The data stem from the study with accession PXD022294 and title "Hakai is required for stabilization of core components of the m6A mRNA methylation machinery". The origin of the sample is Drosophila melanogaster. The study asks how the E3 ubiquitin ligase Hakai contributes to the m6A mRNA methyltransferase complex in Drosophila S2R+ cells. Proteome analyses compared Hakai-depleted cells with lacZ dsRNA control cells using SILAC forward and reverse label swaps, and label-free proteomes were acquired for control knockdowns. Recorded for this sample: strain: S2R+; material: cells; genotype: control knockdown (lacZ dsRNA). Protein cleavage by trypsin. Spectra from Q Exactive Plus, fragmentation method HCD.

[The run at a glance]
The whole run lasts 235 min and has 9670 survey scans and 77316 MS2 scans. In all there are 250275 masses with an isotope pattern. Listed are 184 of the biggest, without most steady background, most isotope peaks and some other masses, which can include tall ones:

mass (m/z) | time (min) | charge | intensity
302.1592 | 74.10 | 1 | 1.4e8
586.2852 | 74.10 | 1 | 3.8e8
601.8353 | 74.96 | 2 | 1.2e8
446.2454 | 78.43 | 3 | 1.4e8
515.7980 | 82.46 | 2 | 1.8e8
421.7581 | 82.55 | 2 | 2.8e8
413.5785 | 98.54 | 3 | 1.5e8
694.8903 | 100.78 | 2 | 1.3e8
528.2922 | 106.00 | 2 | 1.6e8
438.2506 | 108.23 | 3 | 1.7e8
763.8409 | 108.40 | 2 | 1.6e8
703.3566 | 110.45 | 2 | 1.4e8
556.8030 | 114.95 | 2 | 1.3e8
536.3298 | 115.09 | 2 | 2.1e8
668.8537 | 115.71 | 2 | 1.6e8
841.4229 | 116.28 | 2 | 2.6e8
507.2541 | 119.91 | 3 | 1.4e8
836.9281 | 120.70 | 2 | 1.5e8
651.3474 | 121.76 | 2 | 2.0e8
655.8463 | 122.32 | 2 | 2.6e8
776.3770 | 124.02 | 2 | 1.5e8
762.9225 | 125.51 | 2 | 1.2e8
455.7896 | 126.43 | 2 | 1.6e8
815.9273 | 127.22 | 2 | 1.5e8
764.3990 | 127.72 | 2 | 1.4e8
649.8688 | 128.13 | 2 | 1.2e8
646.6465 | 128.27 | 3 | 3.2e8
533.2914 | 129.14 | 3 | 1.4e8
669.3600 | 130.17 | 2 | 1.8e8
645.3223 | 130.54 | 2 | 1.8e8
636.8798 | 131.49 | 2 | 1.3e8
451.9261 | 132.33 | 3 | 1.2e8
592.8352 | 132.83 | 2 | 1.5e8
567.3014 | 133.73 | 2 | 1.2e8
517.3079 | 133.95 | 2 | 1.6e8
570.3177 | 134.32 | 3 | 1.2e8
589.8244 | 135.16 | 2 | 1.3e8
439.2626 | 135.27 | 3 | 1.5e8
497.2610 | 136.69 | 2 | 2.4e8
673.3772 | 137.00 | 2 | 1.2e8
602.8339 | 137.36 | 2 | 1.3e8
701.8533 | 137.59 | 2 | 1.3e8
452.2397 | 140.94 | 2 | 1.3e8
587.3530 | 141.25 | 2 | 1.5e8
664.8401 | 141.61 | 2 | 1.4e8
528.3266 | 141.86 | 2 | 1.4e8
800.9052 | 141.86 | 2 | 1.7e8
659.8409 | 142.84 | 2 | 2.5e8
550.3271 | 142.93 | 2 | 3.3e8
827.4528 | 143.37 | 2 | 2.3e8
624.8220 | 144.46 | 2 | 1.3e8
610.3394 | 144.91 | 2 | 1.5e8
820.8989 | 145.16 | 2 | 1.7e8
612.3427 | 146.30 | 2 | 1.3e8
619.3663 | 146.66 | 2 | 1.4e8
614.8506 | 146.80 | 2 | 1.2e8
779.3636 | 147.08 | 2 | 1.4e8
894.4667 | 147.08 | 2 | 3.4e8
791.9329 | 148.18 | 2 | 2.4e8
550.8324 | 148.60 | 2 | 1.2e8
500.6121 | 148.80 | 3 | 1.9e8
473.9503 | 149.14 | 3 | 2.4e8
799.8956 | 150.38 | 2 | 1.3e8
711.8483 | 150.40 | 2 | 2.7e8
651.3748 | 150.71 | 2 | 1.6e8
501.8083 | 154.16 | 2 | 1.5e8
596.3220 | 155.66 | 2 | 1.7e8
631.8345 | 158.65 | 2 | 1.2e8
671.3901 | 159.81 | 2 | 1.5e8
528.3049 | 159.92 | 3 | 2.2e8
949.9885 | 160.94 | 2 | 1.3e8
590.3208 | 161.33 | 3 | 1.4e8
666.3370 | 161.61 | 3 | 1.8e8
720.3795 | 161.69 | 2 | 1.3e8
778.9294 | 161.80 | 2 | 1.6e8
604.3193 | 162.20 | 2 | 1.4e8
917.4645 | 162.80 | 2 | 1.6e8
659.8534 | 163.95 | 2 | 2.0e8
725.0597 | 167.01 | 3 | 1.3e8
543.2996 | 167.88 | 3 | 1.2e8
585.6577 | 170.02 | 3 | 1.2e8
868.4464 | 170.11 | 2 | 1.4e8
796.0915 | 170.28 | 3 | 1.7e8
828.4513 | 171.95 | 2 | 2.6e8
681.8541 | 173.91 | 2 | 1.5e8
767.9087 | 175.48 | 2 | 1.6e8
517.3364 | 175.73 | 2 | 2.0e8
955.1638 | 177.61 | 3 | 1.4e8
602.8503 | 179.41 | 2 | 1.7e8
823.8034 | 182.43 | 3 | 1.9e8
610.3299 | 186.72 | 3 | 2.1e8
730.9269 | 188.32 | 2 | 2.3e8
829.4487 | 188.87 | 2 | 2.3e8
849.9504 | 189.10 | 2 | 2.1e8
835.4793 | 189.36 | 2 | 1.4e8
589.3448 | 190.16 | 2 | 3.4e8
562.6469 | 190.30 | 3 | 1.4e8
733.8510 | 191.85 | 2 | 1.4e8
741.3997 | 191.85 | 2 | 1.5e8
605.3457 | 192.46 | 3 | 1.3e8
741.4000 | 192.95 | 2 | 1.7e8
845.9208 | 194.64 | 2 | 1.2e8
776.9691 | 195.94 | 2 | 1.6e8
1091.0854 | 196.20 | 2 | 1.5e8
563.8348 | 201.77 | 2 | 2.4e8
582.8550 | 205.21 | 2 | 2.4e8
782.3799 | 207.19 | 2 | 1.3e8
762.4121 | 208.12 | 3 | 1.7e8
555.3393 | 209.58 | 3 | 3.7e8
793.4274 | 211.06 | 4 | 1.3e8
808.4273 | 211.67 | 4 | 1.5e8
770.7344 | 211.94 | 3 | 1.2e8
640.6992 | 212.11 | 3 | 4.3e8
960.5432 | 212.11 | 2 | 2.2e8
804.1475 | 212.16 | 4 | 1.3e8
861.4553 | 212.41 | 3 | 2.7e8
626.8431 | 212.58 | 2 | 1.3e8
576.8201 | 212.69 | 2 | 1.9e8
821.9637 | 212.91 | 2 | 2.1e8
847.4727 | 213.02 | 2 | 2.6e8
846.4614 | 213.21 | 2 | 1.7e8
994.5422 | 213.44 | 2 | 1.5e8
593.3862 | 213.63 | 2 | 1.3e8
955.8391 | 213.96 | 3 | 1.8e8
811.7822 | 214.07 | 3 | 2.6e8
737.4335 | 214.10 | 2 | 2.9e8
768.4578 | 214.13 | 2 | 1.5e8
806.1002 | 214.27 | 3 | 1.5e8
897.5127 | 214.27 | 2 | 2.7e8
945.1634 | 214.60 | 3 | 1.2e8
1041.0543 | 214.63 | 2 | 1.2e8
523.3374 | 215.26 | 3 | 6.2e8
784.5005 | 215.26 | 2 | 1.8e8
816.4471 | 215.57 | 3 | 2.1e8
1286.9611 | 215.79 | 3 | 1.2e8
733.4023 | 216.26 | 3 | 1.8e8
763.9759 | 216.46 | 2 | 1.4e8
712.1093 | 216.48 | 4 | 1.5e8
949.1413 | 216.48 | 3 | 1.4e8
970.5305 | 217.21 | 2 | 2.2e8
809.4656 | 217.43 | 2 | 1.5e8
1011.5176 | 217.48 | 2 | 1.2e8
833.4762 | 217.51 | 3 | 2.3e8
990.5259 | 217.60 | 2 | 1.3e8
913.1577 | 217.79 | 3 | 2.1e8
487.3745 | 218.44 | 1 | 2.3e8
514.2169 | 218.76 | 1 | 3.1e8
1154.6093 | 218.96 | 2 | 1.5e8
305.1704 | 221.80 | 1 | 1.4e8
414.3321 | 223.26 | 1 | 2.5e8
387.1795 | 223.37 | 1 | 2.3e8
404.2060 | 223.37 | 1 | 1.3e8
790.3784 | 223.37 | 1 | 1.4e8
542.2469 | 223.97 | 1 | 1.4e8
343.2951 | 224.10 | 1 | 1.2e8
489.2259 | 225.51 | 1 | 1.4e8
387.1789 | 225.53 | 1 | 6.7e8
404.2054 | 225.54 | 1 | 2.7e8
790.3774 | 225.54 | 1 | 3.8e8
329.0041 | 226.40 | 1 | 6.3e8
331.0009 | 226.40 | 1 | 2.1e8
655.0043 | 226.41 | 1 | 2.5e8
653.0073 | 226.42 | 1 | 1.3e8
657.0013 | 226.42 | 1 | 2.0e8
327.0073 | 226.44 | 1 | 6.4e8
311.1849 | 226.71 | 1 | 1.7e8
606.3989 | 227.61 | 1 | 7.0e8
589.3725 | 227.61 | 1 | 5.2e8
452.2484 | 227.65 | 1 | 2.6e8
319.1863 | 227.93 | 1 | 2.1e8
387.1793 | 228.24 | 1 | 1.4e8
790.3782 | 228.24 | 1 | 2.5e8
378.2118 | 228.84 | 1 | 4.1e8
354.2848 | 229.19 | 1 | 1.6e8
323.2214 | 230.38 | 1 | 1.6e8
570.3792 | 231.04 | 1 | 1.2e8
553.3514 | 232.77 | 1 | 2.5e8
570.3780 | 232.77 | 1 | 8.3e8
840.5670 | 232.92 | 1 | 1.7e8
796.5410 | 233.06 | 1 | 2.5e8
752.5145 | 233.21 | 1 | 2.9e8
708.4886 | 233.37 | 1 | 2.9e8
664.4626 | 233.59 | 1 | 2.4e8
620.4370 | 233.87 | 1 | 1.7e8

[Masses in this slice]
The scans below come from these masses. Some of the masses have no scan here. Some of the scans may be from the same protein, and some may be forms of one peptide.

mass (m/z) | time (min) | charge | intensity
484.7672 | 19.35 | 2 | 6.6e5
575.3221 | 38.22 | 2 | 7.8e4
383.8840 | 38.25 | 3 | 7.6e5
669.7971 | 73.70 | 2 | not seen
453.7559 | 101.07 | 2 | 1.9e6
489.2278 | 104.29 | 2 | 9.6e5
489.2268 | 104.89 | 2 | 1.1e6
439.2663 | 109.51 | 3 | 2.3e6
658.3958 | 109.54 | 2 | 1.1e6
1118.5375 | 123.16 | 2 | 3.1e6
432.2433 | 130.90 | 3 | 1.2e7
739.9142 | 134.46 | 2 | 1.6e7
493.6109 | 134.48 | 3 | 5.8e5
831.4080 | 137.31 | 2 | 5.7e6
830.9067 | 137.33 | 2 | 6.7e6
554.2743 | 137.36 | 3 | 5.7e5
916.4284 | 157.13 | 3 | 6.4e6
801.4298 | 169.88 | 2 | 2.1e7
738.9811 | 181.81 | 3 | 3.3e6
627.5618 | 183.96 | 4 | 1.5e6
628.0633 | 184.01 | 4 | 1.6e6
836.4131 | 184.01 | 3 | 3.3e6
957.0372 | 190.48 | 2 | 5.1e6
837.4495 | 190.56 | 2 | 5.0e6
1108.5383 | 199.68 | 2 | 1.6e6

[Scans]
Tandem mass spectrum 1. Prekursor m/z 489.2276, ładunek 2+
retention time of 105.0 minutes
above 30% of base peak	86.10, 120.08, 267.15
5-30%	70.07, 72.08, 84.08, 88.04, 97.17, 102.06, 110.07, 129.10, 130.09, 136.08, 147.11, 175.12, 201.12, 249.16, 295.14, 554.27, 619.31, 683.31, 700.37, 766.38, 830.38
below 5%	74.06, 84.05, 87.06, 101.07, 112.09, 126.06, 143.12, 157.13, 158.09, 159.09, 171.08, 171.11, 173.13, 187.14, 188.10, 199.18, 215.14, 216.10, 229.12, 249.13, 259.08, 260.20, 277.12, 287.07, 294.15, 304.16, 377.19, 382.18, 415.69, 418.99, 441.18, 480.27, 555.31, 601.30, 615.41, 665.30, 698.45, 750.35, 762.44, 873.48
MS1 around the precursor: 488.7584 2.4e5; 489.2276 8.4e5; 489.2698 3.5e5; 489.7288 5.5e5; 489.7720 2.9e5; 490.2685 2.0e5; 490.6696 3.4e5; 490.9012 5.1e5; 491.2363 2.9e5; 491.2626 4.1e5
Assignments: 147.11 y_1 +K; 294.15 y_2 +M(+15.99); 441.18 y_3 +M(+15.99); 554.27 y_4 +L; 683.31 y_5 +E; 830.38 y_6 +F; 415.69 y_6²⁺; 295.14 b_2 +FF; 129.10 y_1-H2O; 130.09 y_1-NH3; 277.12 y_2-NH3; 377.19 y_3-CH4SO; 619.31 y_5-CH4SO; 665.30 y_5-H2O; 766.38 y_6-CH4SO; 267.15 a_2; 84.05 imm. E-H2O; 84.08 imm. K-NH3; 86.10 imm. L/I; 102.06 imm. E; 120.08 imm. F
Proposed sequence: FFELM(+15.99)M(+15.99)K (confidence 99%)
Protein: DENN domain-containing protein Crag (Crag, Q9W3D3)

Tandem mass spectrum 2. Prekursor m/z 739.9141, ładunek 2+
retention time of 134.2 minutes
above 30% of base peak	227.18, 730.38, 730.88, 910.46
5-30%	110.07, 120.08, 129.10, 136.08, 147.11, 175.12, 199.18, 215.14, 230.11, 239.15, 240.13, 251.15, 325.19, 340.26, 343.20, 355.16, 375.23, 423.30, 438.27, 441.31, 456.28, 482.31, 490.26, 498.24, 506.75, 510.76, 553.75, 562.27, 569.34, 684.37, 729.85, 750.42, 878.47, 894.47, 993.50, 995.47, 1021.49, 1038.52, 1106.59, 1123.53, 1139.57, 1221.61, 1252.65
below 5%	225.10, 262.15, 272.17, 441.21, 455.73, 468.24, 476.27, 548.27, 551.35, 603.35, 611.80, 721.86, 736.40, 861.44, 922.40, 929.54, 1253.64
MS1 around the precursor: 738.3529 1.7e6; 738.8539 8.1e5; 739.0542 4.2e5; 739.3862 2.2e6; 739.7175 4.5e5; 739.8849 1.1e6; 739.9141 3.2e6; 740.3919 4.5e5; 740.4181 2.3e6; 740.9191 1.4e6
Assignments: 175.12 y_1 +R; 272.17 y_2 +P; 482.31 y_4 +PL; 569.34 y_5 +S; 684.37 y_6 +D; 910.46 y_8 +PE; 455.73 y_8²⁺; 1038.52 y_9 +Q; 1139.57 y_10 +T; 1252.65 y_11 +L; 227.18 b_2 +IL; 340.26 b_3 +L; 441.31 b_4 +T; 1021.49 y_9-NH3; 510.76 y_9-H2O²⁺; 423.30 b_4-H2O; 551.35 b_5-H2O; 199.18 a_2; 215.14 internal LT; 230.11 internal TQ; 325.19 internal LTQ-H2O; 343.20 internal LTQ; 355.16 internal QPE; 456.28 internal LLTQ
Proposed sequence: ILLTQPEDSPLPR (confidence 99%)
Protein: DENN domain-containing protein Crag (Crag, Q9W3D3)
Likely also present: QKDIDQFLDISR (2+), giving 262.15 y_2; 375.23 y_3; 490.26 y_4; 603.35 y_5; 750.42 y_6; 878.47 y_7; 993.50 y_8; 1106.59 y_9; 1221.61 y_10

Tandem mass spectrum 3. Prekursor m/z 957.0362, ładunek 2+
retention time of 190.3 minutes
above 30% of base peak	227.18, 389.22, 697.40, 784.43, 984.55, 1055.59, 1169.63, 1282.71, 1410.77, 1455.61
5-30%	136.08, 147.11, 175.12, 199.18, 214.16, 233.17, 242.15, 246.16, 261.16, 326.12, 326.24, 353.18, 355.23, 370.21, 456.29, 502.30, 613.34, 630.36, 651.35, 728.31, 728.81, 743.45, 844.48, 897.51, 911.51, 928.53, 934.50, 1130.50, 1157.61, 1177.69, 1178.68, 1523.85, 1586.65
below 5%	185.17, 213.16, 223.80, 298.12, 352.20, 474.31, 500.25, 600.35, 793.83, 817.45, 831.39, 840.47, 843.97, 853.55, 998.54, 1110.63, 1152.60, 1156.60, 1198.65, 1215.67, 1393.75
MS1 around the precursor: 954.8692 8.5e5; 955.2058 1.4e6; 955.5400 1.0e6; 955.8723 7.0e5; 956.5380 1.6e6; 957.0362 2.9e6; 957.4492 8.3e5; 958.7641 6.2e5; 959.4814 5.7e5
Assignments: 175.12 y_1 +R; 246.16 y_2 +A; 456.29 y_4 +PI; 600.35 y_6 +GS; 697.40 y_7 +P; 784.43 y_8 +S; 897.51 y_9 +L; 984.55 y_10 +S; 1055.59 y_11 +A; 1169.63 y_12 +N; 1282.71 y_13 +L; 1410.77 y_14 +Q; 1523.85 y_15 +L; 261.16 b_2 +FL; 389.22 b_3 +Q; 502.30 b_4 +L; 630.36 b_5 +Q; 743.45 b_6 +L; 928.53 b_8 +NA; 1215.67 b_11 +SLS; 1152.60 y_12-NH3; 1393.75 y_14-NH3; 817.45 y_16-H2O²⁺; 613.34 b_5-NH3; 840.47 b_7-NH3; 911.51 b_8-NH3; 998.54 b_9-NH3; 1110.63 b_10-H2O; 1198.65 b_11-NH3; 233.17 a_2; 474.31 a_4; 214.16 internal LQ-CO; 242.15 internal LQ; 355.23 internal LQL; 370.21 internal QLQ
Proposed sequence: FLQLQLNASLSPGSPIAR selected as M+1 (confidence 99%)
Protein: DENN domain-containing protein Crag (Crag, Q9W3D3)

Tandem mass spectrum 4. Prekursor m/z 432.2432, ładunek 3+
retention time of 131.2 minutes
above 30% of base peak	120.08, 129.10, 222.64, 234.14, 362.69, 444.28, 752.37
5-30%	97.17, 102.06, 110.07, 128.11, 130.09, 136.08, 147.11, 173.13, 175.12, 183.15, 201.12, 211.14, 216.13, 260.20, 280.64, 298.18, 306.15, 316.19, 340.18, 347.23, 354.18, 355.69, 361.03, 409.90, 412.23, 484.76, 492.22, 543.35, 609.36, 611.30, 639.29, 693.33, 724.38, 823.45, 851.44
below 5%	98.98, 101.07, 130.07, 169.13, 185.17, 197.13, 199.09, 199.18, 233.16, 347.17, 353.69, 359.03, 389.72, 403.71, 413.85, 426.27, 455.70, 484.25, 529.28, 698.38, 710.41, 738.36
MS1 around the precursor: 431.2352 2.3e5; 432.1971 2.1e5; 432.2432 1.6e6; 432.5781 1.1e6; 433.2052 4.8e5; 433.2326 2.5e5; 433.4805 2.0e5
Assignments: 147.11 y_1 +K; 234.14 y_2 +S; 347.23 y_3 +I; 444.28 y_4 +P; 222.64 y_4²⁺; 543.35 y_5 +V; 492.22 b_4; 639.29 b_5 +F; 752.37 b_6 +L; 851.44 b_7 +V; 129.10 y_1-H2O; 130.09 y_1-NH3; 216.13 y_2-H2O; 426.27 y_4-H2O; 611.30 a_5; 724.38 a_6; 823.45 a_7; 169.13 internal VP-CO; 173.13 internal IS-CO; 183.15 internal PI-CO; 197.13 internal VP; 201.12 internal IS; 211.14 internal PI; 298.18 internal PIS; 120.08 imm. F; 136.08 imm. Y
Proposed sequence: GYRDFLVPISK (confidence 99%)
Protein: DENN domain-containing protein Crag (Crag, Q9W3D3)

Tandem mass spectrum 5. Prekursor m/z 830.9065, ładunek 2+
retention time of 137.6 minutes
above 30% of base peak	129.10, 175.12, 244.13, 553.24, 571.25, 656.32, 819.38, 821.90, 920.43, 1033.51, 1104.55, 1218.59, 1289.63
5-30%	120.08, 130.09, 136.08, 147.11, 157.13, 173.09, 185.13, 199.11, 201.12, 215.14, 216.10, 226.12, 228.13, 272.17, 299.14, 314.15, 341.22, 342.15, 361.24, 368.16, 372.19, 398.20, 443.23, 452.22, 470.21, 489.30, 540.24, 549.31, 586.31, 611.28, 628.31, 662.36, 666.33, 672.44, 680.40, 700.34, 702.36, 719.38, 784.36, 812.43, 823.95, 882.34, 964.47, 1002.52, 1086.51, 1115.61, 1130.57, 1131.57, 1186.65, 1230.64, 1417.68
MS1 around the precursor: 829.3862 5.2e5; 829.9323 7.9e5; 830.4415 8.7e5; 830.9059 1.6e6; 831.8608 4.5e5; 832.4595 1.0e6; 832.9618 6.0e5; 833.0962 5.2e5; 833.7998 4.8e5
Assignments: 175.12 y_1 +R; 452.22 y_3 +YN; 656.32 y_5 +GF; 819.38 y_6 +Y; 920.43 y_7 +T; 1033.51 y_8 +L; 1104.55 y_9 +A; 1218.59 y_10 +N; 1289.63 y_11 +A; 1417.68 y_12 +Q; 244.13 b_3 +SGV; 372.19 b_4 +Q; 443.23 b_5 +A; 628.31 b_7 +NA; 700.34 y_12-H2O²⁺; 226.12 b_3-H2O; 540.24 b_6-NH3; 611.28 b_7-NH3; 821.90 precursor-H2O²⁺; 157.13 internal AL-CO; 185.13 internal AL; 215.14 internal LT; 228.13 internal VQ; 120.08 imm. F; 136.08 imm. Y
Proposed sequence: SGVQANALTYGFYNR (confidence 99%)
Protein: DENN domain-containing protein Crag (Crag, Q9W3D3)

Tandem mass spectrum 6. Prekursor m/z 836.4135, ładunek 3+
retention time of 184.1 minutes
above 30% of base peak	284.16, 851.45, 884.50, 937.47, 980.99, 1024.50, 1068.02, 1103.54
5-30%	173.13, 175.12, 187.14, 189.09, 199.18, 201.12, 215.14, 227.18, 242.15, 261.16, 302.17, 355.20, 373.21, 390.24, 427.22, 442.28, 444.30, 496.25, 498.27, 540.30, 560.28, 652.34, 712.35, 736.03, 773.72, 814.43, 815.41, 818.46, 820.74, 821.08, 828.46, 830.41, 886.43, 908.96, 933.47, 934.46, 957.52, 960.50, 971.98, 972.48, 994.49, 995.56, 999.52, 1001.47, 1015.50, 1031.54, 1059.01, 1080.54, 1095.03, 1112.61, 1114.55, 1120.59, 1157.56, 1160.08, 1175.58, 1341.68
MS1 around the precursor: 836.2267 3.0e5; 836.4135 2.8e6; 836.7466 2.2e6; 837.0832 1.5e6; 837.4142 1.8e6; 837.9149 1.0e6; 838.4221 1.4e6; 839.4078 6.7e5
Assignments: 175.12 y_1 +R; 444.30 y_3 +RL; 498.27 y_8²⁺; 851.45 y_16²⁺; 908.96 y_17²⁺ +D; 937.47 y_18²⁺ +G; 980.99 y_19²⁺ +S; 1024.50 y_20²⁺ +S; 1068.02 y_21²⁺ +S; 1103.54 y_22²⁺ +A; 736.03 y_22³⁺; 1160.08 y_23²⁺ +L; 773.72 y_23³⁺; 189.09 b_2 +TS; 302.17 b_3 +L; 373.21 b_4 +A; 814.43 y_15-NH3²⁺; 971.98 y_19-H2O²⁺; 972.48 y_19-NH3²⁺; 1015.50 y_20-H2O²⁺; 1059.01 y_21-H2O²⁺; 1095.03 y_22-NH3²⁺; 284.16 b_3-H2O; 355.20 b_4-H2O; 830.41 precursor-H2O³⁺; 173.13 internal SL-CO; 199.18 internal LL-CO; 201.12 internal SL; 227.18 internal LL
Proposed sequence: TSLASSSGDGGGHGLLDFAAFDRLR (confidence 90%)
Protein: DENN domain-containing protein Crag (Crag, Q9W3D3)

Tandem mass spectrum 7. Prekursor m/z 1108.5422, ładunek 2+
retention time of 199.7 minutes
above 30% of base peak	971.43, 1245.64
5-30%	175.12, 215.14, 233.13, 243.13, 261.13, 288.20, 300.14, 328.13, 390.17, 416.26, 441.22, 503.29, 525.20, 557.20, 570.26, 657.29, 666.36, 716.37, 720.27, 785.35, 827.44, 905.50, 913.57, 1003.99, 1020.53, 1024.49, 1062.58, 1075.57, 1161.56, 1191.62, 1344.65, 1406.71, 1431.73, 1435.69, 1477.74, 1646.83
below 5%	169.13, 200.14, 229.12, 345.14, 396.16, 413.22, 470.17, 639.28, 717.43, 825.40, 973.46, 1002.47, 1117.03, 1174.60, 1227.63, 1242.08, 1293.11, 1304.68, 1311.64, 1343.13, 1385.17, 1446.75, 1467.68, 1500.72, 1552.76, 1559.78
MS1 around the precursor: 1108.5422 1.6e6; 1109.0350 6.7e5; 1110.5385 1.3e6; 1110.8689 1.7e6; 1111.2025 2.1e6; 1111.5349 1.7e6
Assignments: 175.12 y_1 +R; 288.20 y_2 +I; 416.26 y_3 +Q; 503.29 y_4 +S; 717.43 y_6 +TI; 905.50 y_8 +ST; 1020.53 y_9 +D; 1245.64 y_11 +PQ; 1431.73 y_12 +W; 716.37 y_12²⁺; 1559.78 y_13 +Q; 328.13 b_2 +C(+125.05)V; 441.22 b_3 +L; 570.26 b_4 +E; 657.29 b_5 +S; 785.35 b_6 +Q; 971.43 b_7 +W; 1227.63 y_11-H2O; 639.28 b_5-H2O; 300.14 a_2; 413.22 a_3; 215.14 internal TI; 243.13 internal LE; 345.14 internal ESQ
Proposed sequence: C(+125.05)VLESQWPQDSTTISQIR (confidence 90%)
Protein: DENN domain-containing protein Crag (Crag, Q9W3D3)

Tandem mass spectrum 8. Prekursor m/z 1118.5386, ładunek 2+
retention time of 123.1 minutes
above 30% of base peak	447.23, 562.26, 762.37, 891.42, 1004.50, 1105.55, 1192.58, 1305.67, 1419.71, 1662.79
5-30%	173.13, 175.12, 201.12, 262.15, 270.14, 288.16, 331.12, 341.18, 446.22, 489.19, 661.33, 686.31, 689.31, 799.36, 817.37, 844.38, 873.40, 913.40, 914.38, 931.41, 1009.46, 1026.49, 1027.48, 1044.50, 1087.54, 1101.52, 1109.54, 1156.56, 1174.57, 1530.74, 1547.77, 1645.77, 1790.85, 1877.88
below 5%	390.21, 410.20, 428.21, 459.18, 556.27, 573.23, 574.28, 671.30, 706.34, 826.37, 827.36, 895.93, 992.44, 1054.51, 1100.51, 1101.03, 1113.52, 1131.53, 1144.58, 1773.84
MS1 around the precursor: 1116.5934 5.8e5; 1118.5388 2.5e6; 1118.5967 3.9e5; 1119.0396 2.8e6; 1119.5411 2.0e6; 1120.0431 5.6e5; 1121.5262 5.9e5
Assignments: 175.12 y_1 +R; 262.15 y_2 +S; 390.21 y_3 +Q; 447.23 y_4 +G; 562.26 y_5 +D; 661.33 y_6 +V; 762.37 y_7 +T; 891.42 y_8 +E; 1004.50 y_9 +L; 1105.55 y_10 +T; 1192.58 y_11 +S; 1305.67 y_12 +L; 1419.71 y_13 +N; 1547.77 y_14 +Q; 1662.79 y_15 +D; 1790.85 y_16 +Q; 895.93 y_16²⁺; 1877.88 y_17 +S; 201.12 b_2 +SL; 288.16 b_3 +S; 446.22 b_5 +AS; 574.28 b_6 +Q; 689.31 b_7 +D; 817.37 b_8 +Q; 931.41 b_9 +N; 1044.50 b_10 +L; 1131.53 b_11 +S; 873.40 y_8-H2O; 1087.54 y_10-H2O; 1174.57 y_11-H2O; 1530.74 y_14-NH3; 1645.77 y_15-NH3; 1773.84 y_16-NH3; 270.14 b_3-H2O; 341.18 b_4-H2O; 428.21 b_5-H2O; 556.27 b_6-H2O; 671.30 b_7-H2O; 799.36 b_8-H2O; 913.40 b_9-H2O; 914.38 b_9-NH3; 1026.49 b_10-H2O; 1027.48 b_10-NH3; 1113.52 b_11-H2O; 173.13 a_2; 1109.54 precursor-H2O²⁺; 331.12 internal SQD; 459.18 internal SQDQ
Proposed sequence: SLSASQDQNLSTLETVDGQSR (confidence 99%)
Protein: DENN domain-containing protein Crag (Crag, Q9W3D3)

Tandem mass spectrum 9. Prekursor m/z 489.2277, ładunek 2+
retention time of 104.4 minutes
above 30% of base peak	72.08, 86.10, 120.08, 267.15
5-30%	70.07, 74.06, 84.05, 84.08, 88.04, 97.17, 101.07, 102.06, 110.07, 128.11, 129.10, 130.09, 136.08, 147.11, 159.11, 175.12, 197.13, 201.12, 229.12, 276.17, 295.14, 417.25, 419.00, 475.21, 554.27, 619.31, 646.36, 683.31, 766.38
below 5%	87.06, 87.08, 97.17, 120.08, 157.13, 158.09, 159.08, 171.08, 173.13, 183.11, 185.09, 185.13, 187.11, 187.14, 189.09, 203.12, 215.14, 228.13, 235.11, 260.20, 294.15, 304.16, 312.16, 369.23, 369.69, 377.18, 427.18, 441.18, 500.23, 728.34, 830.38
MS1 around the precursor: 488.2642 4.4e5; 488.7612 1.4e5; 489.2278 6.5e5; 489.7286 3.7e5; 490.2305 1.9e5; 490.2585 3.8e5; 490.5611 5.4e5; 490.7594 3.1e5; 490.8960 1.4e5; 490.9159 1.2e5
Same precursor as scan 1. Recurring here: scan 1's b_2, y_1, y_2, y_3, y_4, y_5 and y_6.
Assignments: 147.11 y_1 +K; 294.15 y_2 +M(+15.99); 441.18 y_3 +M(+15.99); 554.27 y_4 +L; 683.31 y_5 +E; 830.38 y_6 +F; 295.14 b_2 +FF; 129.10 y_1-H2O; 130.09 y_1-NH3; 377.18 y_3-CH4SO; 619.31 y_5-CH4SO; 766.38 y_6-CH4SO; 267.15 a_2; 84.05 imm. E-H2O; 84.08 imm. K-NH3; 86.10 imm. L/I; 102.06 imm. E; 120.08 imm. F
Proposed sequence: FFELM(+15.99)M(+15.99)K (confidence 99%)
Protein: DENN domain-containing protein Crag (Crag, Q9W3D3)

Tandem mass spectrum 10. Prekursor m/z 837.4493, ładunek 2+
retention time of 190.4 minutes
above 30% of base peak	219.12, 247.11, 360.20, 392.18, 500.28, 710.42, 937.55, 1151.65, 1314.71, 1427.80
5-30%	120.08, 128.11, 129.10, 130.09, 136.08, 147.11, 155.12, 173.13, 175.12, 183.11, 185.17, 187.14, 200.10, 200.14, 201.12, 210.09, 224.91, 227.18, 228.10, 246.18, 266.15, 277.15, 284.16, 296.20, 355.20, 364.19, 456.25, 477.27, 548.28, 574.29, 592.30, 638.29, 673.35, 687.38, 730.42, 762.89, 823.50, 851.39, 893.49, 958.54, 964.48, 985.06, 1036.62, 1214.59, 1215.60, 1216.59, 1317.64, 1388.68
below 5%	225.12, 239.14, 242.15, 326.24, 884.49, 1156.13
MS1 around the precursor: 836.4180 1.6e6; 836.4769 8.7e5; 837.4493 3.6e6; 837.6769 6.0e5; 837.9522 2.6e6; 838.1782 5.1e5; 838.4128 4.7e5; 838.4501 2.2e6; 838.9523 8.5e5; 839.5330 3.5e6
Assignments: 175.12 y_1 +R; 500.28 y_4 +PVE; 710.42 y_6 +PI; 823.50 y_7 +I; 937.55 y_8 +N; 1036.62 y_9 +V; 1151.65 y_10 +D; 1314.71 y_11 +Y; 1427.80 y_12 +L; 247.11 b_2 +M(+15.99)V; 360.20 b_3 +L; 638.29 b_5 +YD; 851.39 b_7 +VN; 964.48 b_8 +I; 183.11 b_2-CH4SO; 296.20 b_3-CH4SO; 574.29 b_5-CH4SO; 673.35 b_6-CH4SO; 219.12 a_2; 277.15 internal LY; 392.18 internal LYD; 136.08 imm. Y
Proposed sequence: M(+15.99)VLYDVNIPIPVER (confidence 99%)
Protein: DENN domain-containing protein Crag (Crag, Q9W3D3)

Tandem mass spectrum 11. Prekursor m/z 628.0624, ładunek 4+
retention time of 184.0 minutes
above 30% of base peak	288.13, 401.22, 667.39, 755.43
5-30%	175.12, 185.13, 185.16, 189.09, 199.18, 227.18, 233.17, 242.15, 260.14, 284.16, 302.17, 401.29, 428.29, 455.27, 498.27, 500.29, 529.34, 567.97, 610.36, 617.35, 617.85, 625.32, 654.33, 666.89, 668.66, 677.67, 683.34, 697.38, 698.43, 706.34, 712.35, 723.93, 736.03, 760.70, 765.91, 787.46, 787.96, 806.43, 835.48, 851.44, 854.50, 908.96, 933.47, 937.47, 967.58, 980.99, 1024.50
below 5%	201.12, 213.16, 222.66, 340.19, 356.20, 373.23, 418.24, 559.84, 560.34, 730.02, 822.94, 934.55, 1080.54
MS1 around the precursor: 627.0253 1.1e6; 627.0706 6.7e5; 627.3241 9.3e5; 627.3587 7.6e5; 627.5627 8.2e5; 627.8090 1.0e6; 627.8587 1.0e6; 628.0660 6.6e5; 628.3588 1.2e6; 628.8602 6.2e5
Assignments: 175.12 y_1 +R; 222.66 y_3²⁺ +RL; 498.27 y_8²⁺; 697.38 y_12²⁺; 765.91 y_13²⁺ +H; 822.94 y_15²⁺ +GG; 851.44 y_16²⁺ +G; 567.97 y_16³⁺; 908.96 y_17²⁺ +D; 937.47 y_18²⁺ +G; 625.32 y_18³⁺; 980.99 y_19²⁺ +S; 654.33 y_19³⁺; 1024.50 y_20²⁺ +S; 683.34 y_20³⁺; 712.35 y_21³⁺ +S; 736.03 y_22³⁺ +A; 189.09 b_2 +TS; 302.17 b_3 +L; 284.16 b_3-H2O
Proposed sequence: TSLASSSGDGGGHGLLDFAAFDRLR selected as M+2 (confidence 99%)
Protein: DENN domain-containing protein Crag (Crag, Q9W3D3)

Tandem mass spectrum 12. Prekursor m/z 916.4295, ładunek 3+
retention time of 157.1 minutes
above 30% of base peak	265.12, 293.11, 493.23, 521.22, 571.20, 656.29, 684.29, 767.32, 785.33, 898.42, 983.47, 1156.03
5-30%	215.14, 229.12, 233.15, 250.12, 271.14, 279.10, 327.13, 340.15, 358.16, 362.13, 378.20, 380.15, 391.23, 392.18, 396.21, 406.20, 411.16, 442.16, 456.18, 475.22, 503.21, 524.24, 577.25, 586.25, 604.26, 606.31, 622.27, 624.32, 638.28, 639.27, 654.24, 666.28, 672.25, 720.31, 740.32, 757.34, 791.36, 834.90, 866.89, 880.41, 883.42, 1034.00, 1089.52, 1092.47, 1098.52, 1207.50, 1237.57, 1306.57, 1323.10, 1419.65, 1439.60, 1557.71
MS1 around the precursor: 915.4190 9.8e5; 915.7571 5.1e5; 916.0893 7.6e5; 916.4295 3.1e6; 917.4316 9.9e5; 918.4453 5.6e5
Assignments: 791.36 y_7; 1092.47 y_9 +WD; 1207.50 y_10 +D; 1306.57 y_11 +V; 1419.65 y_12 +L; 983.47 y_17²⁺; 1034.00 y_18²⁺ +T; 1098.52 y_19²⁺ +E; 1156.03 y_20²⁺ +D; 1237.57 y_21²⁺ +Y; 1323.10 y_23²⁺ +GN; 271.14 b_3 +VGN; 1089.52 y_19-H2O²⁺
Proposed sequence: VGNYDETPAQLHLVDWDTGQNSER selected as M+3 (confidence 90%)
Protein: DENN domain-containing protein Crag (Crag, Q9W3D3)

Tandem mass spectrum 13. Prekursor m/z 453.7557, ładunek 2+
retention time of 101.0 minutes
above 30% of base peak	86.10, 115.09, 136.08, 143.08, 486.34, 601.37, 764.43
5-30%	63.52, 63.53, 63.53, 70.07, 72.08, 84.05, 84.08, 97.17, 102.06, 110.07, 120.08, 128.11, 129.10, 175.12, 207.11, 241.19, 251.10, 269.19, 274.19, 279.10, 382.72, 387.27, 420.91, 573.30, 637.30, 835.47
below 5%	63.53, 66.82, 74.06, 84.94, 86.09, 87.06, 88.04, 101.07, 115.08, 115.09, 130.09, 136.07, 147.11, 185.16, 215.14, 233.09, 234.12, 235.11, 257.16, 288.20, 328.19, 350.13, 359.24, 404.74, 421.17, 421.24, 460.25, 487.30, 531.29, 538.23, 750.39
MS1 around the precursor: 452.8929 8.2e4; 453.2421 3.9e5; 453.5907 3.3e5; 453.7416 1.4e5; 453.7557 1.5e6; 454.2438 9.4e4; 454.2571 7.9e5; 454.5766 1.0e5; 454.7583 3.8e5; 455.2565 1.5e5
Assignments: 175.12 y_1 +R; 274.19 y_2 +V; 387.27 y_3 +L; 486.34 y_4 +V; 601.37 y_5 +D; 764.43 y_6 +Y; 382.72 y_6²⁺; 835.47 y_7 +A; 143.08 b_2 +AA; 421.17 b_4 +YD; 257.16 y_2-NH3; 115.09 a_2; 207.11 internal AY-CO; 235.11 internal AY; 251.10 internal YD-CO; 279.10 internal YD; 328.19 internal DVL; 350.13 internal AYD; 72.08 imm. V; 86.10 imm. L/I; 88.04 imm. D; 136.08 imm. Y
Proposed sequence: AAYDVLVR (confidence 99%)
Protein: DENN domain-containing protein Crag (Crag, Q9W3D3)

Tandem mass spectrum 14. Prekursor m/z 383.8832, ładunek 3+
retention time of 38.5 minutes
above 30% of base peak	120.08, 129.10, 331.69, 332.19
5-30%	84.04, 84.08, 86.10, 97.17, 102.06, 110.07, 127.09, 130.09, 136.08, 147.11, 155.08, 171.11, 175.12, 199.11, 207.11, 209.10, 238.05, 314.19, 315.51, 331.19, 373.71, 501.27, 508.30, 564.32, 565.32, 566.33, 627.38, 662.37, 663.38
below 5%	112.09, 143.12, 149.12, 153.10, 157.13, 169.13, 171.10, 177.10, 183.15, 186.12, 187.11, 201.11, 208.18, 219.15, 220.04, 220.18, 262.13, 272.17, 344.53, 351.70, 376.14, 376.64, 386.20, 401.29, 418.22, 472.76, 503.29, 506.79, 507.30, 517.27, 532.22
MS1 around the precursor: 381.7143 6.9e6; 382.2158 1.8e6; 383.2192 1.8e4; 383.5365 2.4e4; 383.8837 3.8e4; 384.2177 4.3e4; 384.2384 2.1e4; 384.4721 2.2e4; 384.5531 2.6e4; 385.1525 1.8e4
Assignments: 175.12 y_1 +R; 401.29 y_3 +IL; 627.38 y_5 +PE; 314.19 y_5²⁺; 506.79 y_9²⁺; 209.10 b_2 +HA; 262.13 b_5²⁺ +GKE; 84.04 imm. E-H2O; 84.08 imm. K-NH3; 86.10 imm. L/I; 102.06 imm. E; 110.07 imm. H; 112.09 imm. R-NH3
Proposed sequence: HAGKEPEILR (confidence 90%)
Protein: DENN domain-containing protein Crag (Crag, Q9W3D3)

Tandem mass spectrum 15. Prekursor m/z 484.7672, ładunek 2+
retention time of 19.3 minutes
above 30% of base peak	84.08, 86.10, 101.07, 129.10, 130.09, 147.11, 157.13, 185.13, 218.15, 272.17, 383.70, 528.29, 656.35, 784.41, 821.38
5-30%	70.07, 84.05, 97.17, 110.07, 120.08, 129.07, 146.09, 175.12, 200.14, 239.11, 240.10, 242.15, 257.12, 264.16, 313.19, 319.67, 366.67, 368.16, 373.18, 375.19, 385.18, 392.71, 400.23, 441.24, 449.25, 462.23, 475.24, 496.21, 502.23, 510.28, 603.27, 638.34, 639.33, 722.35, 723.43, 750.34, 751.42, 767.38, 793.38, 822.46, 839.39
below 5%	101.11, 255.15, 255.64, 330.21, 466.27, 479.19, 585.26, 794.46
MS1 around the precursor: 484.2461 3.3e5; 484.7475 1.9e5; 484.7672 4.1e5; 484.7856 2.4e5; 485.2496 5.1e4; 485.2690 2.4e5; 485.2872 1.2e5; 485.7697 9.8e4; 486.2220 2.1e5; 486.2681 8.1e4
Assignments: 175.12 y_1 +R; 272.17 y_2 +P; 400.23 y_3 +Q; 528.29 y_4 +Q; 656.35 y_5 +Q; 784.41 y_6 +Q; 392.71 y_6²⁺; 449.25 y_7²⁺ +L; 185.13 b_2 +AL; 313.19 b_3 +Q; 441.24 b_4 +Q; 255.15 y_2-NH3; 510.28 y_4-H2O; 639.33 y_5-NH3; 767.38 y_6-NH3; 157.13 a_2; 242.15 internal LQ; 257.12 internal QQ; 385.18 internal QQQ; 70.07 imm. P; 84.05 imm. Q-NH3; 86.10 imm. L/I; 101.07 imm. Q
Proposed sequence: ALQQQQPR (confidence 99%)
Protein: DENN domain-containing protein Crag (Crag, Q9W3D3)
Likely also present: TRDETFAK (2+), giving 147.11 y_1; 218.15 y_2; 373.18 b_3; 466.27 y_4; 502.23 b_4; 603.27 b_5; 750.34 b_6; 821.38 b_7

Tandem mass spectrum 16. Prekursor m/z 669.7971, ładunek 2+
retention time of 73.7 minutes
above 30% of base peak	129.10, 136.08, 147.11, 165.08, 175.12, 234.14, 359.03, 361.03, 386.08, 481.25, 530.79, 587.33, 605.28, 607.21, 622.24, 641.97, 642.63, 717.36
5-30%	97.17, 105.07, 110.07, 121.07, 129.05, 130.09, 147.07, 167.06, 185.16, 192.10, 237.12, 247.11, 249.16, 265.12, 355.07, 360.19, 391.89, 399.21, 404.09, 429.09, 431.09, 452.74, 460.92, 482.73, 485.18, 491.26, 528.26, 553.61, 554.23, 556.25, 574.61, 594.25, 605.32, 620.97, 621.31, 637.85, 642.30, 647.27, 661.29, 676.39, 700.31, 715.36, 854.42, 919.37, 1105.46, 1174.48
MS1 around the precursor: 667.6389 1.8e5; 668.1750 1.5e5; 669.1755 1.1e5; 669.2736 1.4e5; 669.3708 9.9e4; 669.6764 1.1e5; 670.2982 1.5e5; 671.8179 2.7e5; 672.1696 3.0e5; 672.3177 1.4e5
Assignments: 147.11 y_1 +K; 234.14 y_2 +S; 491.26 y_4 +AW; 717.36 y_6 +PE; 854.42 y_7 +H; 485.18 b_3 +C(+125.05)QQ; 622.24 b_4 +H; 919.37 b_7 +PEA; 1105.46 b_8 +W; 129.10 y_1-H2O; 130.09 y_1-NH3; 482.73 y_8-H2O²⁺; 1174.48 b_9-H2O; 594.25 a_4; 661.29 precursor-NH3²⁺; 110.07 imm. H
Proposed sequence: C(+125.05)QQHPEAWSK (confidence 99%)
Protein: DENN domain-containing protein Crag (Crag, Q9W3D3)

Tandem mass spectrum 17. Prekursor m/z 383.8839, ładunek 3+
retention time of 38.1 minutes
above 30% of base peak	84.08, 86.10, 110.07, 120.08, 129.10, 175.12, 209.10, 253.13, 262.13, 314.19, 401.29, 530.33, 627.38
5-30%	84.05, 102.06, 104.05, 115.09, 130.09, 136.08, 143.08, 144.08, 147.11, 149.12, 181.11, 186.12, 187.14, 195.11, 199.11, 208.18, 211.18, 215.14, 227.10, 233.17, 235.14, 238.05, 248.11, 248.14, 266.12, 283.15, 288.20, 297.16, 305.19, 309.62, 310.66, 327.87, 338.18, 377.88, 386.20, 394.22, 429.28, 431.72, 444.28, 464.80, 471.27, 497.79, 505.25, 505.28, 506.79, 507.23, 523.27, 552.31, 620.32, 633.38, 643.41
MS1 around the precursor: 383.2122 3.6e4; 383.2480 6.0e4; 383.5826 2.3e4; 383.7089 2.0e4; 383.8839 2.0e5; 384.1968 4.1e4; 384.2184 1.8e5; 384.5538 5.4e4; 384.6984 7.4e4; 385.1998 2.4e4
The same precursor as scan 14 and at about the same time. The peaks in common include scan 14's b_2, b_5²⁺, y_1, y_3, y_5, y_5²⁺ and y_9²⁺.
Assignments: 175.12 y_1 +R; 288.20 y_2 +L; 401.29 y_3 +I; 530.33 y_4 +E; 627.38 y_5 +P; 314.19 y_5²⁺; 471.27 y_8²⁺ +GKE; 506.79 y_9²⁺ +A; 209.10 b_2 +HA; 266.12 b_3 +G; 394.22 b_4 +K; 523.27 b_5 +E; 262.13 b_5²⁺; 620.32 b_6 +P; 310.66 b_6²⁺; 431.72 b_8²⁺ +EI; 305.19 y_5-H2O²⁺; 497.79 y_9-H2O²⁺; 248.11 b_3-H2O; 505.25 b_5-H2O; 253.13 b_5-H2O²⁺; 181.11 a_2; 377.88 precursor-H2O³⁺; 186.12 internal GK; 199.11 internal EP-CO; 227.10 internal EP; 386.20 internal AGKE; 84.05 imm. E-H2O; 84.08 imm. K-NH3; 86.10 imm. L/I; 102.06 imm. E; 110.07 imm. H
Proposed sequence: HAGKEPEILR (confidence 99%)
Protein: DENN domain-containing protein Crag (Crag, Q9W3D3)

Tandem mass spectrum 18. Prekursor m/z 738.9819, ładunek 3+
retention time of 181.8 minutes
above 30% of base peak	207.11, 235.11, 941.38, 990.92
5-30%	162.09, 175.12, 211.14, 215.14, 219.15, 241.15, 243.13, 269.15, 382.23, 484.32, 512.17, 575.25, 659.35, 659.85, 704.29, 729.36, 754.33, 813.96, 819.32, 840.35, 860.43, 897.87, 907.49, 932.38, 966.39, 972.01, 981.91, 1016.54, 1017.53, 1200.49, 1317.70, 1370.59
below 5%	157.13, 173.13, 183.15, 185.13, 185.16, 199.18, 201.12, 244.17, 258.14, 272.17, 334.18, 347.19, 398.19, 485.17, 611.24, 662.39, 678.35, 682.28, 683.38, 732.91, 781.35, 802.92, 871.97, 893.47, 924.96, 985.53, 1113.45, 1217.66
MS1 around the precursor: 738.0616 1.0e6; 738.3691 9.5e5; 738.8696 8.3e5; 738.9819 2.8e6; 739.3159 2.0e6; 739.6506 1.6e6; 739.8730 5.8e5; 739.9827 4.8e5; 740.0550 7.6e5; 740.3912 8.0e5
Assignments: 347.19 y_3 +AEK; 575.25 y_4 +C(+125.05); 704.29 y_5 +E; 819.32 y_6 +D; 966.39 y_7 +F; 1113.45 y_8 +F; 1200.49 y_9 +S; 1370.59 y_11 +GL; 754.33 y_12²⁺ +H; 840.35 y_14²⁺ +GD; 897.87 y_15²⁺ +D; 941.38 y_16²⁺ +S; 990.92 y_17²⁺ +V; 235.11 b_2 +SF; 334.18 b_3 +V; 258.14 y_2-H2O; 932.38 y_16-H2O²⁺; 981.91 y_17-H2O²⁺; 207.11 a_2; 173.13 internal LS-CO; 201.12 internal LS
Proposed sequence: SFVSDGDHGLSFFDEC(+125.05)AEK (confidence 99%)
Protein: DENN domain-containing protein Crag (Crag, Q9W3D3)

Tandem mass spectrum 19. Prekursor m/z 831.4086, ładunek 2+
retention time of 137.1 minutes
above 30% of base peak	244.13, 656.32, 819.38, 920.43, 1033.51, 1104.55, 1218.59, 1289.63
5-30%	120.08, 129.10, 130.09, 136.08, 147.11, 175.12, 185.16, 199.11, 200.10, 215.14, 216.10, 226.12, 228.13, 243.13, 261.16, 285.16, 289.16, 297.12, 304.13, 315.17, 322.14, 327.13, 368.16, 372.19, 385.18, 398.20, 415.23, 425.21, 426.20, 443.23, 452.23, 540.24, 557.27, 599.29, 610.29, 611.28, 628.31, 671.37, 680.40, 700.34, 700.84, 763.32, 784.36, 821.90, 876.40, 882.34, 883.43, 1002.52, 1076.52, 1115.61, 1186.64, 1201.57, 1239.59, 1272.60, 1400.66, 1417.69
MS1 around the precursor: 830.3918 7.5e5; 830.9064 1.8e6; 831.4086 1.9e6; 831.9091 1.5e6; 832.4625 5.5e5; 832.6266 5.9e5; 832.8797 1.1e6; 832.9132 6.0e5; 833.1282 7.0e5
Assignments: 175.12 y_1 +R; 289.16 y_2 +N; 452.23 y_3 +Y; 599.29 y_4 +F; 656.32 y_5 +G; 819.38 y_6 +Y; 920.43 y_7 +T; 1033.51 y_8 +L; 1104.55 y_9 +A; 1218.59 y_10 +N; 1289.63 y_11 +A; 1417.69 y_12 +Q; 244.13 b_3 +SGV; 372.19 b_4 +Q; 443.23 b_5 +A; 557.27 b_6 +N; 628.31 b_7 +A; 1201.57 y_10-NH3; 1272.60 y_11-NH3; 1400.66 y_12-NH3; 700.34 y_12-H2O²⁺; 226.12 b_3-H2O; 425.21 b_5-H2O; 426.20 b_5-NH3; 540.24 b_6-NH3; 610.29 b_7-H2O; 611.28 b_7-NH3; 415.23 a_5; 821.90 precursor-H2O²⁺; 200.10 internal QA; 215.14 internal LT; 228.13 internal VQ; 285.16 internal GVQ; 304.13 internal TYG-H2O; 322.14 internal TYG; 385.18 internal QANA; 120.08 imm. F; 136.08 imm. Y; 700.84 y_12-H2O²⁺+i
Proposed sequence: SGVQANALTYGFYNR selected as M+1 (confidence 99%)
Protein: DENN domain-containing protein Crag (Crag, Q9W3D3)

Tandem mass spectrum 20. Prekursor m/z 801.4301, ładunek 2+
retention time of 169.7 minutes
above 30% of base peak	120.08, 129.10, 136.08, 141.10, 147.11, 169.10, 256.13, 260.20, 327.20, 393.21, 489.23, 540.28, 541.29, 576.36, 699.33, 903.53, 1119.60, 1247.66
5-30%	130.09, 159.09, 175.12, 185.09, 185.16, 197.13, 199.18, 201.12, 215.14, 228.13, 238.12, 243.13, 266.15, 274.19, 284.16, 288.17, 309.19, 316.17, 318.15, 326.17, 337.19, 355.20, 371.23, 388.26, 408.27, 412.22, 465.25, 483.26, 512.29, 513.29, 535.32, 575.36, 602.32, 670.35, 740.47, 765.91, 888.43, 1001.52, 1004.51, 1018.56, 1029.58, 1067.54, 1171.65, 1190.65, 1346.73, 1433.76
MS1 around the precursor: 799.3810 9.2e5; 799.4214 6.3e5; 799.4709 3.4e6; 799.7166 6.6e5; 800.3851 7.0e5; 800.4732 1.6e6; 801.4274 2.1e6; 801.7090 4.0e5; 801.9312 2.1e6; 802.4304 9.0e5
Assignments: 147.11 y_1 +K; 260.20 y_2 +L; 388.26 y_3 +Q; 535.32 y_4 +F; 903.53 y_8; 1018.56 y_9 +D; 1119.60 y_10 +T; 1190.65 y_11 +A; 1247.66 y_12 +G; 1346.73 y_13 +V; 1433.76 y_14 +S; 765.91 y_15²⁺ +P; 169.10 b_2 +AP; 256.13 b_3 +S; 355.20 b_4 +V; 412.22 b_5 +G; 483.26 b_6 +A; 699.33 b_8 +TD; 1067.54 b_12; 129.10 y_1-H2O; 130.09 y_1-NH3; 371.23 y_3-NH3; 1001.52 y_9-NH3; 238.12 b_3-H2O; 337.19 b_4-H2O; 465.25 b_6-H2O; 141.10 a_2; 228.13 a_3; 327.20 a_4; 185.09 internal PS; 266.15 internal PSV-H2O; 284.16 internal PSV; 120.08 imm. F
Proposed sequence: APSVGATDPSALFQLK (confidence 99%)
Protein: DENN domain-containing protein Crag (Crag, Q9W3D3)

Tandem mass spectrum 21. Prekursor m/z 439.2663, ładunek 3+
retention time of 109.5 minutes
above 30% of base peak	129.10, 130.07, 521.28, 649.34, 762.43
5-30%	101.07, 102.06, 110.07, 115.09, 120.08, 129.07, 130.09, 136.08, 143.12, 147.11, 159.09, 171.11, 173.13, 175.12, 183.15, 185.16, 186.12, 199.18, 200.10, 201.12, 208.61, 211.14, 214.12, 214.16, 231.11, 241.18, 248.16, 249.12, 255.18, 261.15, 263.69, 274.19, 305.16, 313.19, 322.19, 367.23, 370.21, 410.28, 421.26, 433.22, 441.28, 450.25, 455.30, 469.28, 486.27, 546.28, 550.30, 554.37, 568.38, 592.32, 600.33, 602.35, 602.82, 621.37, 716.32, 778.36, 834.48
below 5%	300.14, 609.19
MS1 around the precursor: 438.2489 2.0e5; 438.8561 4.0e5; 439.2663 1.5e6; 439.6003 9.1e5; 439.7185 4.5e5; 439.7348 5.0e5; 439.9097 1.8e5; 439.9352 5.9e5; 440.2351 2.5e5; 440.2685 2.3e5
Assignments: 175.12 y_1 +R; 322.19 y_2 +F; 450.25 y_3 +Q; 521.28 y_4 +A; 261.15 y_4²⁺; 592.32 y_5 +A; 649.34 y_6 +G; 762.43 y_7 +L; 455.30 b_4; 554.37 b_5 +V; 305.16 y_2-NH3; 433.22 y_3-NH3; 200.10 internal GAA; 313.19 internal NVV; 441.28 internal KNVV; 101.07 imm. Q; 120.08 imm. F
Proposed sequence: IKNVVLGAAQFR (confidence 99%)
Protein: DENN domain-containing protein Crag (Crag, Q9W3D3)

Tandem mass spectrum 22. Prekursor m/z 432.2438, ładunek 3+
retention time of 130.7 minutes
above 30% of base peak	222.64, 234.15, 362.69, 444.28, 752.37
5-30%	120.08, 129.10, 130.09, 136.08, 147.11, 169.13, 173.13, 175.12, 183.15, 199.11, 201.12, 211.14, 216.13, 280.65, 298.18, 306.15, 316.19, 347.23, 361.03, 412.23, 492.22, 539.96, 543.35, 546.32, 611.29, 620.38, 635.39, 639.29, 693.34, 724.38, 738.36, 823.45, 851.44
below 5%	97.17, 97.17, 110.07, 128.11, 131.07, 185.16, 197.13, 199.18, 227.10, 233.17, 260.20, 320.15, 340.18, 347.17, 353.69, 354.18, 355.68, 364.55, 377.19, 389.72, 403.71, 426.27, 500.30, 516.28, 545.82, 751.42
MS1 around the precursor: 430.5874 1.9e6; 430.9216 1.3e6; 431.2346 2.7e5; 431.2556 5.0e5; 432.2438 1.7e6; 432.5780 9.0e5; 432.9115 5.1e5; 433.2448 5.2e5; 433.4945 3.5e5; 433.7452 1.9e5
Same precursor as scan 4 and at about the same time. The peaks in common include scan 4's b_6, b_7, y_1, y_2, y_3, y_4, y_4²⁺ and y_5.
Assignments: 147.11 y_1 +K; 234.15 y_2 +S; 347.23 y_3 +I; 444.28 y_4 +P; 222.64 y_4²⁺; 543.35 y_5 +V; 377.19 b_3 +GYR; 492.22 b_4 +D; 639.29 b_5 +F; 320.15 b_5²⁺; 752.37 b_6 +L; 851.44 b_7 +V; 129.10 y_1-H2O; 130.09 y_1-NH3; 216.13 y_2-H2O; 426.27 y_4-H2O; 611.29 a_5; 724.38 a_6; 823.45 a_7; 169.13 internal VP-CO; 173.13 internal IS-CO; 183.15 internal PI-CO; 197.13 internal VP; 201.12 internal IS; 211.14 internal PI; 298.18 internal PIS; 120.08 imm. F; 136.08 imm. Y
Proposed sequence: GYRDFLVPISK (confidence 99%)
Protein: DENN domain-containing protein Crag (Crag, Q9W3D3)

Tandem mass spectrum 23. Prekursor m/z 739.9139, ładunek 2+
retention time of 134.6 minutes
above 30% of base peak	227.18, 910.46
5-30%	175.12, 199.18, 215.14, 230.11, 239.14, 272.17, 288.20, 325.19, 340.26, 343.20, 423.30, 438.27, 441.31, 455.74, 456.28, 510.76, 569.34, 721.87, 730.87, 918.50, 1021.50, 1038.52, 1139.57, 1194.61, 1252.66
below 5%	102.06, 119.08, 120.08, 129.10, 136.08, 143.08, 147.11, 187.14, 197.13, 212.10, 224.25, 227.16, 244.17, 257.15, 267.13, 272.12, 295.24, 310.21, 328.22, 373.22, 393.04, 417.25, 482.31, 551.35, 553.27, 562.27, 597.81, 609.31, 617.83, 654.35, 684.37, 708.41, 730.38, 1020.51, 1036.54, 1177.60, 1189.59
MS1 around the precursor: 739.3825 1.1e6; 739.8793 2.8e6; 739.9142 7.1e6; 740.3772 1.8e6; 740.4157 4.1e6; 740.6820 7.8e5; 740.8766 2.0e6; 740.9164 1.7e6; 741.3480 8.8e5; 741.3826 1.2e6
Same precursor as scan 2 and at about the same time. Shared peaks include that scan's y_4, y_5, y_6, y_8, y_8²⁺, y_9, y_10 and y_11.
Assignments: 175.12 y_1 +R; 272.17 y_2 +P; 482.31 y_4 +PL; 569.34 y_5 +S; 684.37 y_6 +D; 910.46 y_8 +PE; 455.74 y_8²⁺; 1038.52 y_9 +Q; 1139.57 y_10 +T; 1252.66 y_11 +L; 227.18 b_2 +IL; 340.26 b_3 +L; 441.31 b_4 +T; 1020.51 y_9-H2O; 1021.50 y_9-NH3; 510.76 y_9-H2O²⁺; 617.83 y_11-H2O²⁺; 423.30 b_4-H2O; 551.35 b_5-H2O; 199.18 a_2; 187.14 internal LT-CO; 197.13 internal LT-H2O; 212.10 internal TQ-H2O; 215.14 internal LT; 230.11 internal TQ; 310.21 internal LLT-H2O; 325.19 internal LTQ-H2O; 328.22 internal LLT; 343.20 internal LTQ; 456.28 internal LLTQ; 102.06 imm. E
Proposed sequence: ILLTQPEDSPLPR (confidence 99%)
Protein: DENN domain-containing protein Crag (Crag, Q9W3D3)

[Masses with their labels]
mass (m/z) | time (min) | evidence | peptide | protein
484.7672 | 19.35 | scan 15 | ALQQQQPR | Crag
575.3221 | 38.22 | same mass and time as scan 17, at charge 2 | HAGKEPEILR | Crag
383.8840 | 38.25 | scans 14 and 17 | HAGKEPEILR | Crag
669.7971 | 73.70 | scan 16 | C(+125.05)QQHPEAWSK | Crag
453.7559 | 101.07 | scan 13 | AAYDVLVR | Crag
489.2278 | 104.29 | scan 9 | FFELM(+15.99)M(+15.99)K | Crag
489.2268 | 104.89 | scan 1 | FFELM(+15.99)M(+15.99)K | Crag
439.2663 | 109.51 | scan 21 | IKNVVLGAAQFR | Crag
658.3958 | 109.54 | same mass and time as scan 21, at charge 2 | IKNVVLGAAQFR | Crag
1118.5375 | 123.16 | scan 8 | SLSASQDQNLSTLETVDGQSR | Crag
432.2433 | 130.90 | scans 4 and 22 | GYRDFLVPISK | Crag
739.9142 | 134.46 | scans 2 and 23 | ILLTQPEDSPLPR | Crag
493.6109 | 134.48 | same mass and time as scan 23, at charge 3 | ILLTQPEDSPLPR | Crag
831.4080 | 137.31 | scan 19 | SGVQANALTYGFYNR selected as M+1 | Crag
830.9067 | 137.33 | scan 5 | SGVQANALTYGFYNR | Crag
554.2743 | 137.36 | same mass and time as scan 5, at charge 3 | SGVQANALTYGFYNR | Crag
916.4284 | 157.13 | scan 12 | VGNYDETPAQLHLVDWDTGQNSER selected as M+3 | Crag
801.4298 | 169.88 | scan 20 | APSVGATDPSALFQLK | Crag
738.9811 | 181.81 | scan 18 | SFVSDGDHGLSFFDEC(+125.05)AEK | Crag
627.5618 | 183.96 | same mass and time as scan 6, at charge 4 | TSLASSSGDGGGHGLLDFAAFDRLR | Crag
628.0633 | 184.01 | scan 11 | TSLASSSGDGGGHGLLDFAAFDRLR selected as M+2 | Crag
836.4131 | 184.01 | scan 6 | TSLASSSGDGGGHGLLDFAAFDRLR | Crag
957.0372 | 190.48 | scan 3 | FLQLQLNASLSPGSPIAR selected as M+1 | Crag
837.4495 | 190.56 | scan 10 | M(+15.99)VLYDVNIPIPVER | Crag
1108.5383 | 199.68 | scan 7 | C(+125.05)VLESQWPQDSTTISQIR | Crag

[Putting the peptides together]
- Scans 1, 2, 3, 4, 5, 6, 7, 8, 9, 10, 11, 12, 13, 14, 15, 16, 17, 18, 19, 20, 21, 22 and 23: 17 peptides of DENN domain-containing protein Crag (Crag, Q9W3D3). These scans cover residues 335-348, 376-388, 568-594, 607-613, 625-667, 716-733, 749-758, 781-798, 837-869, 873-884, 898-943 and 995-1002 of its 1671 residues.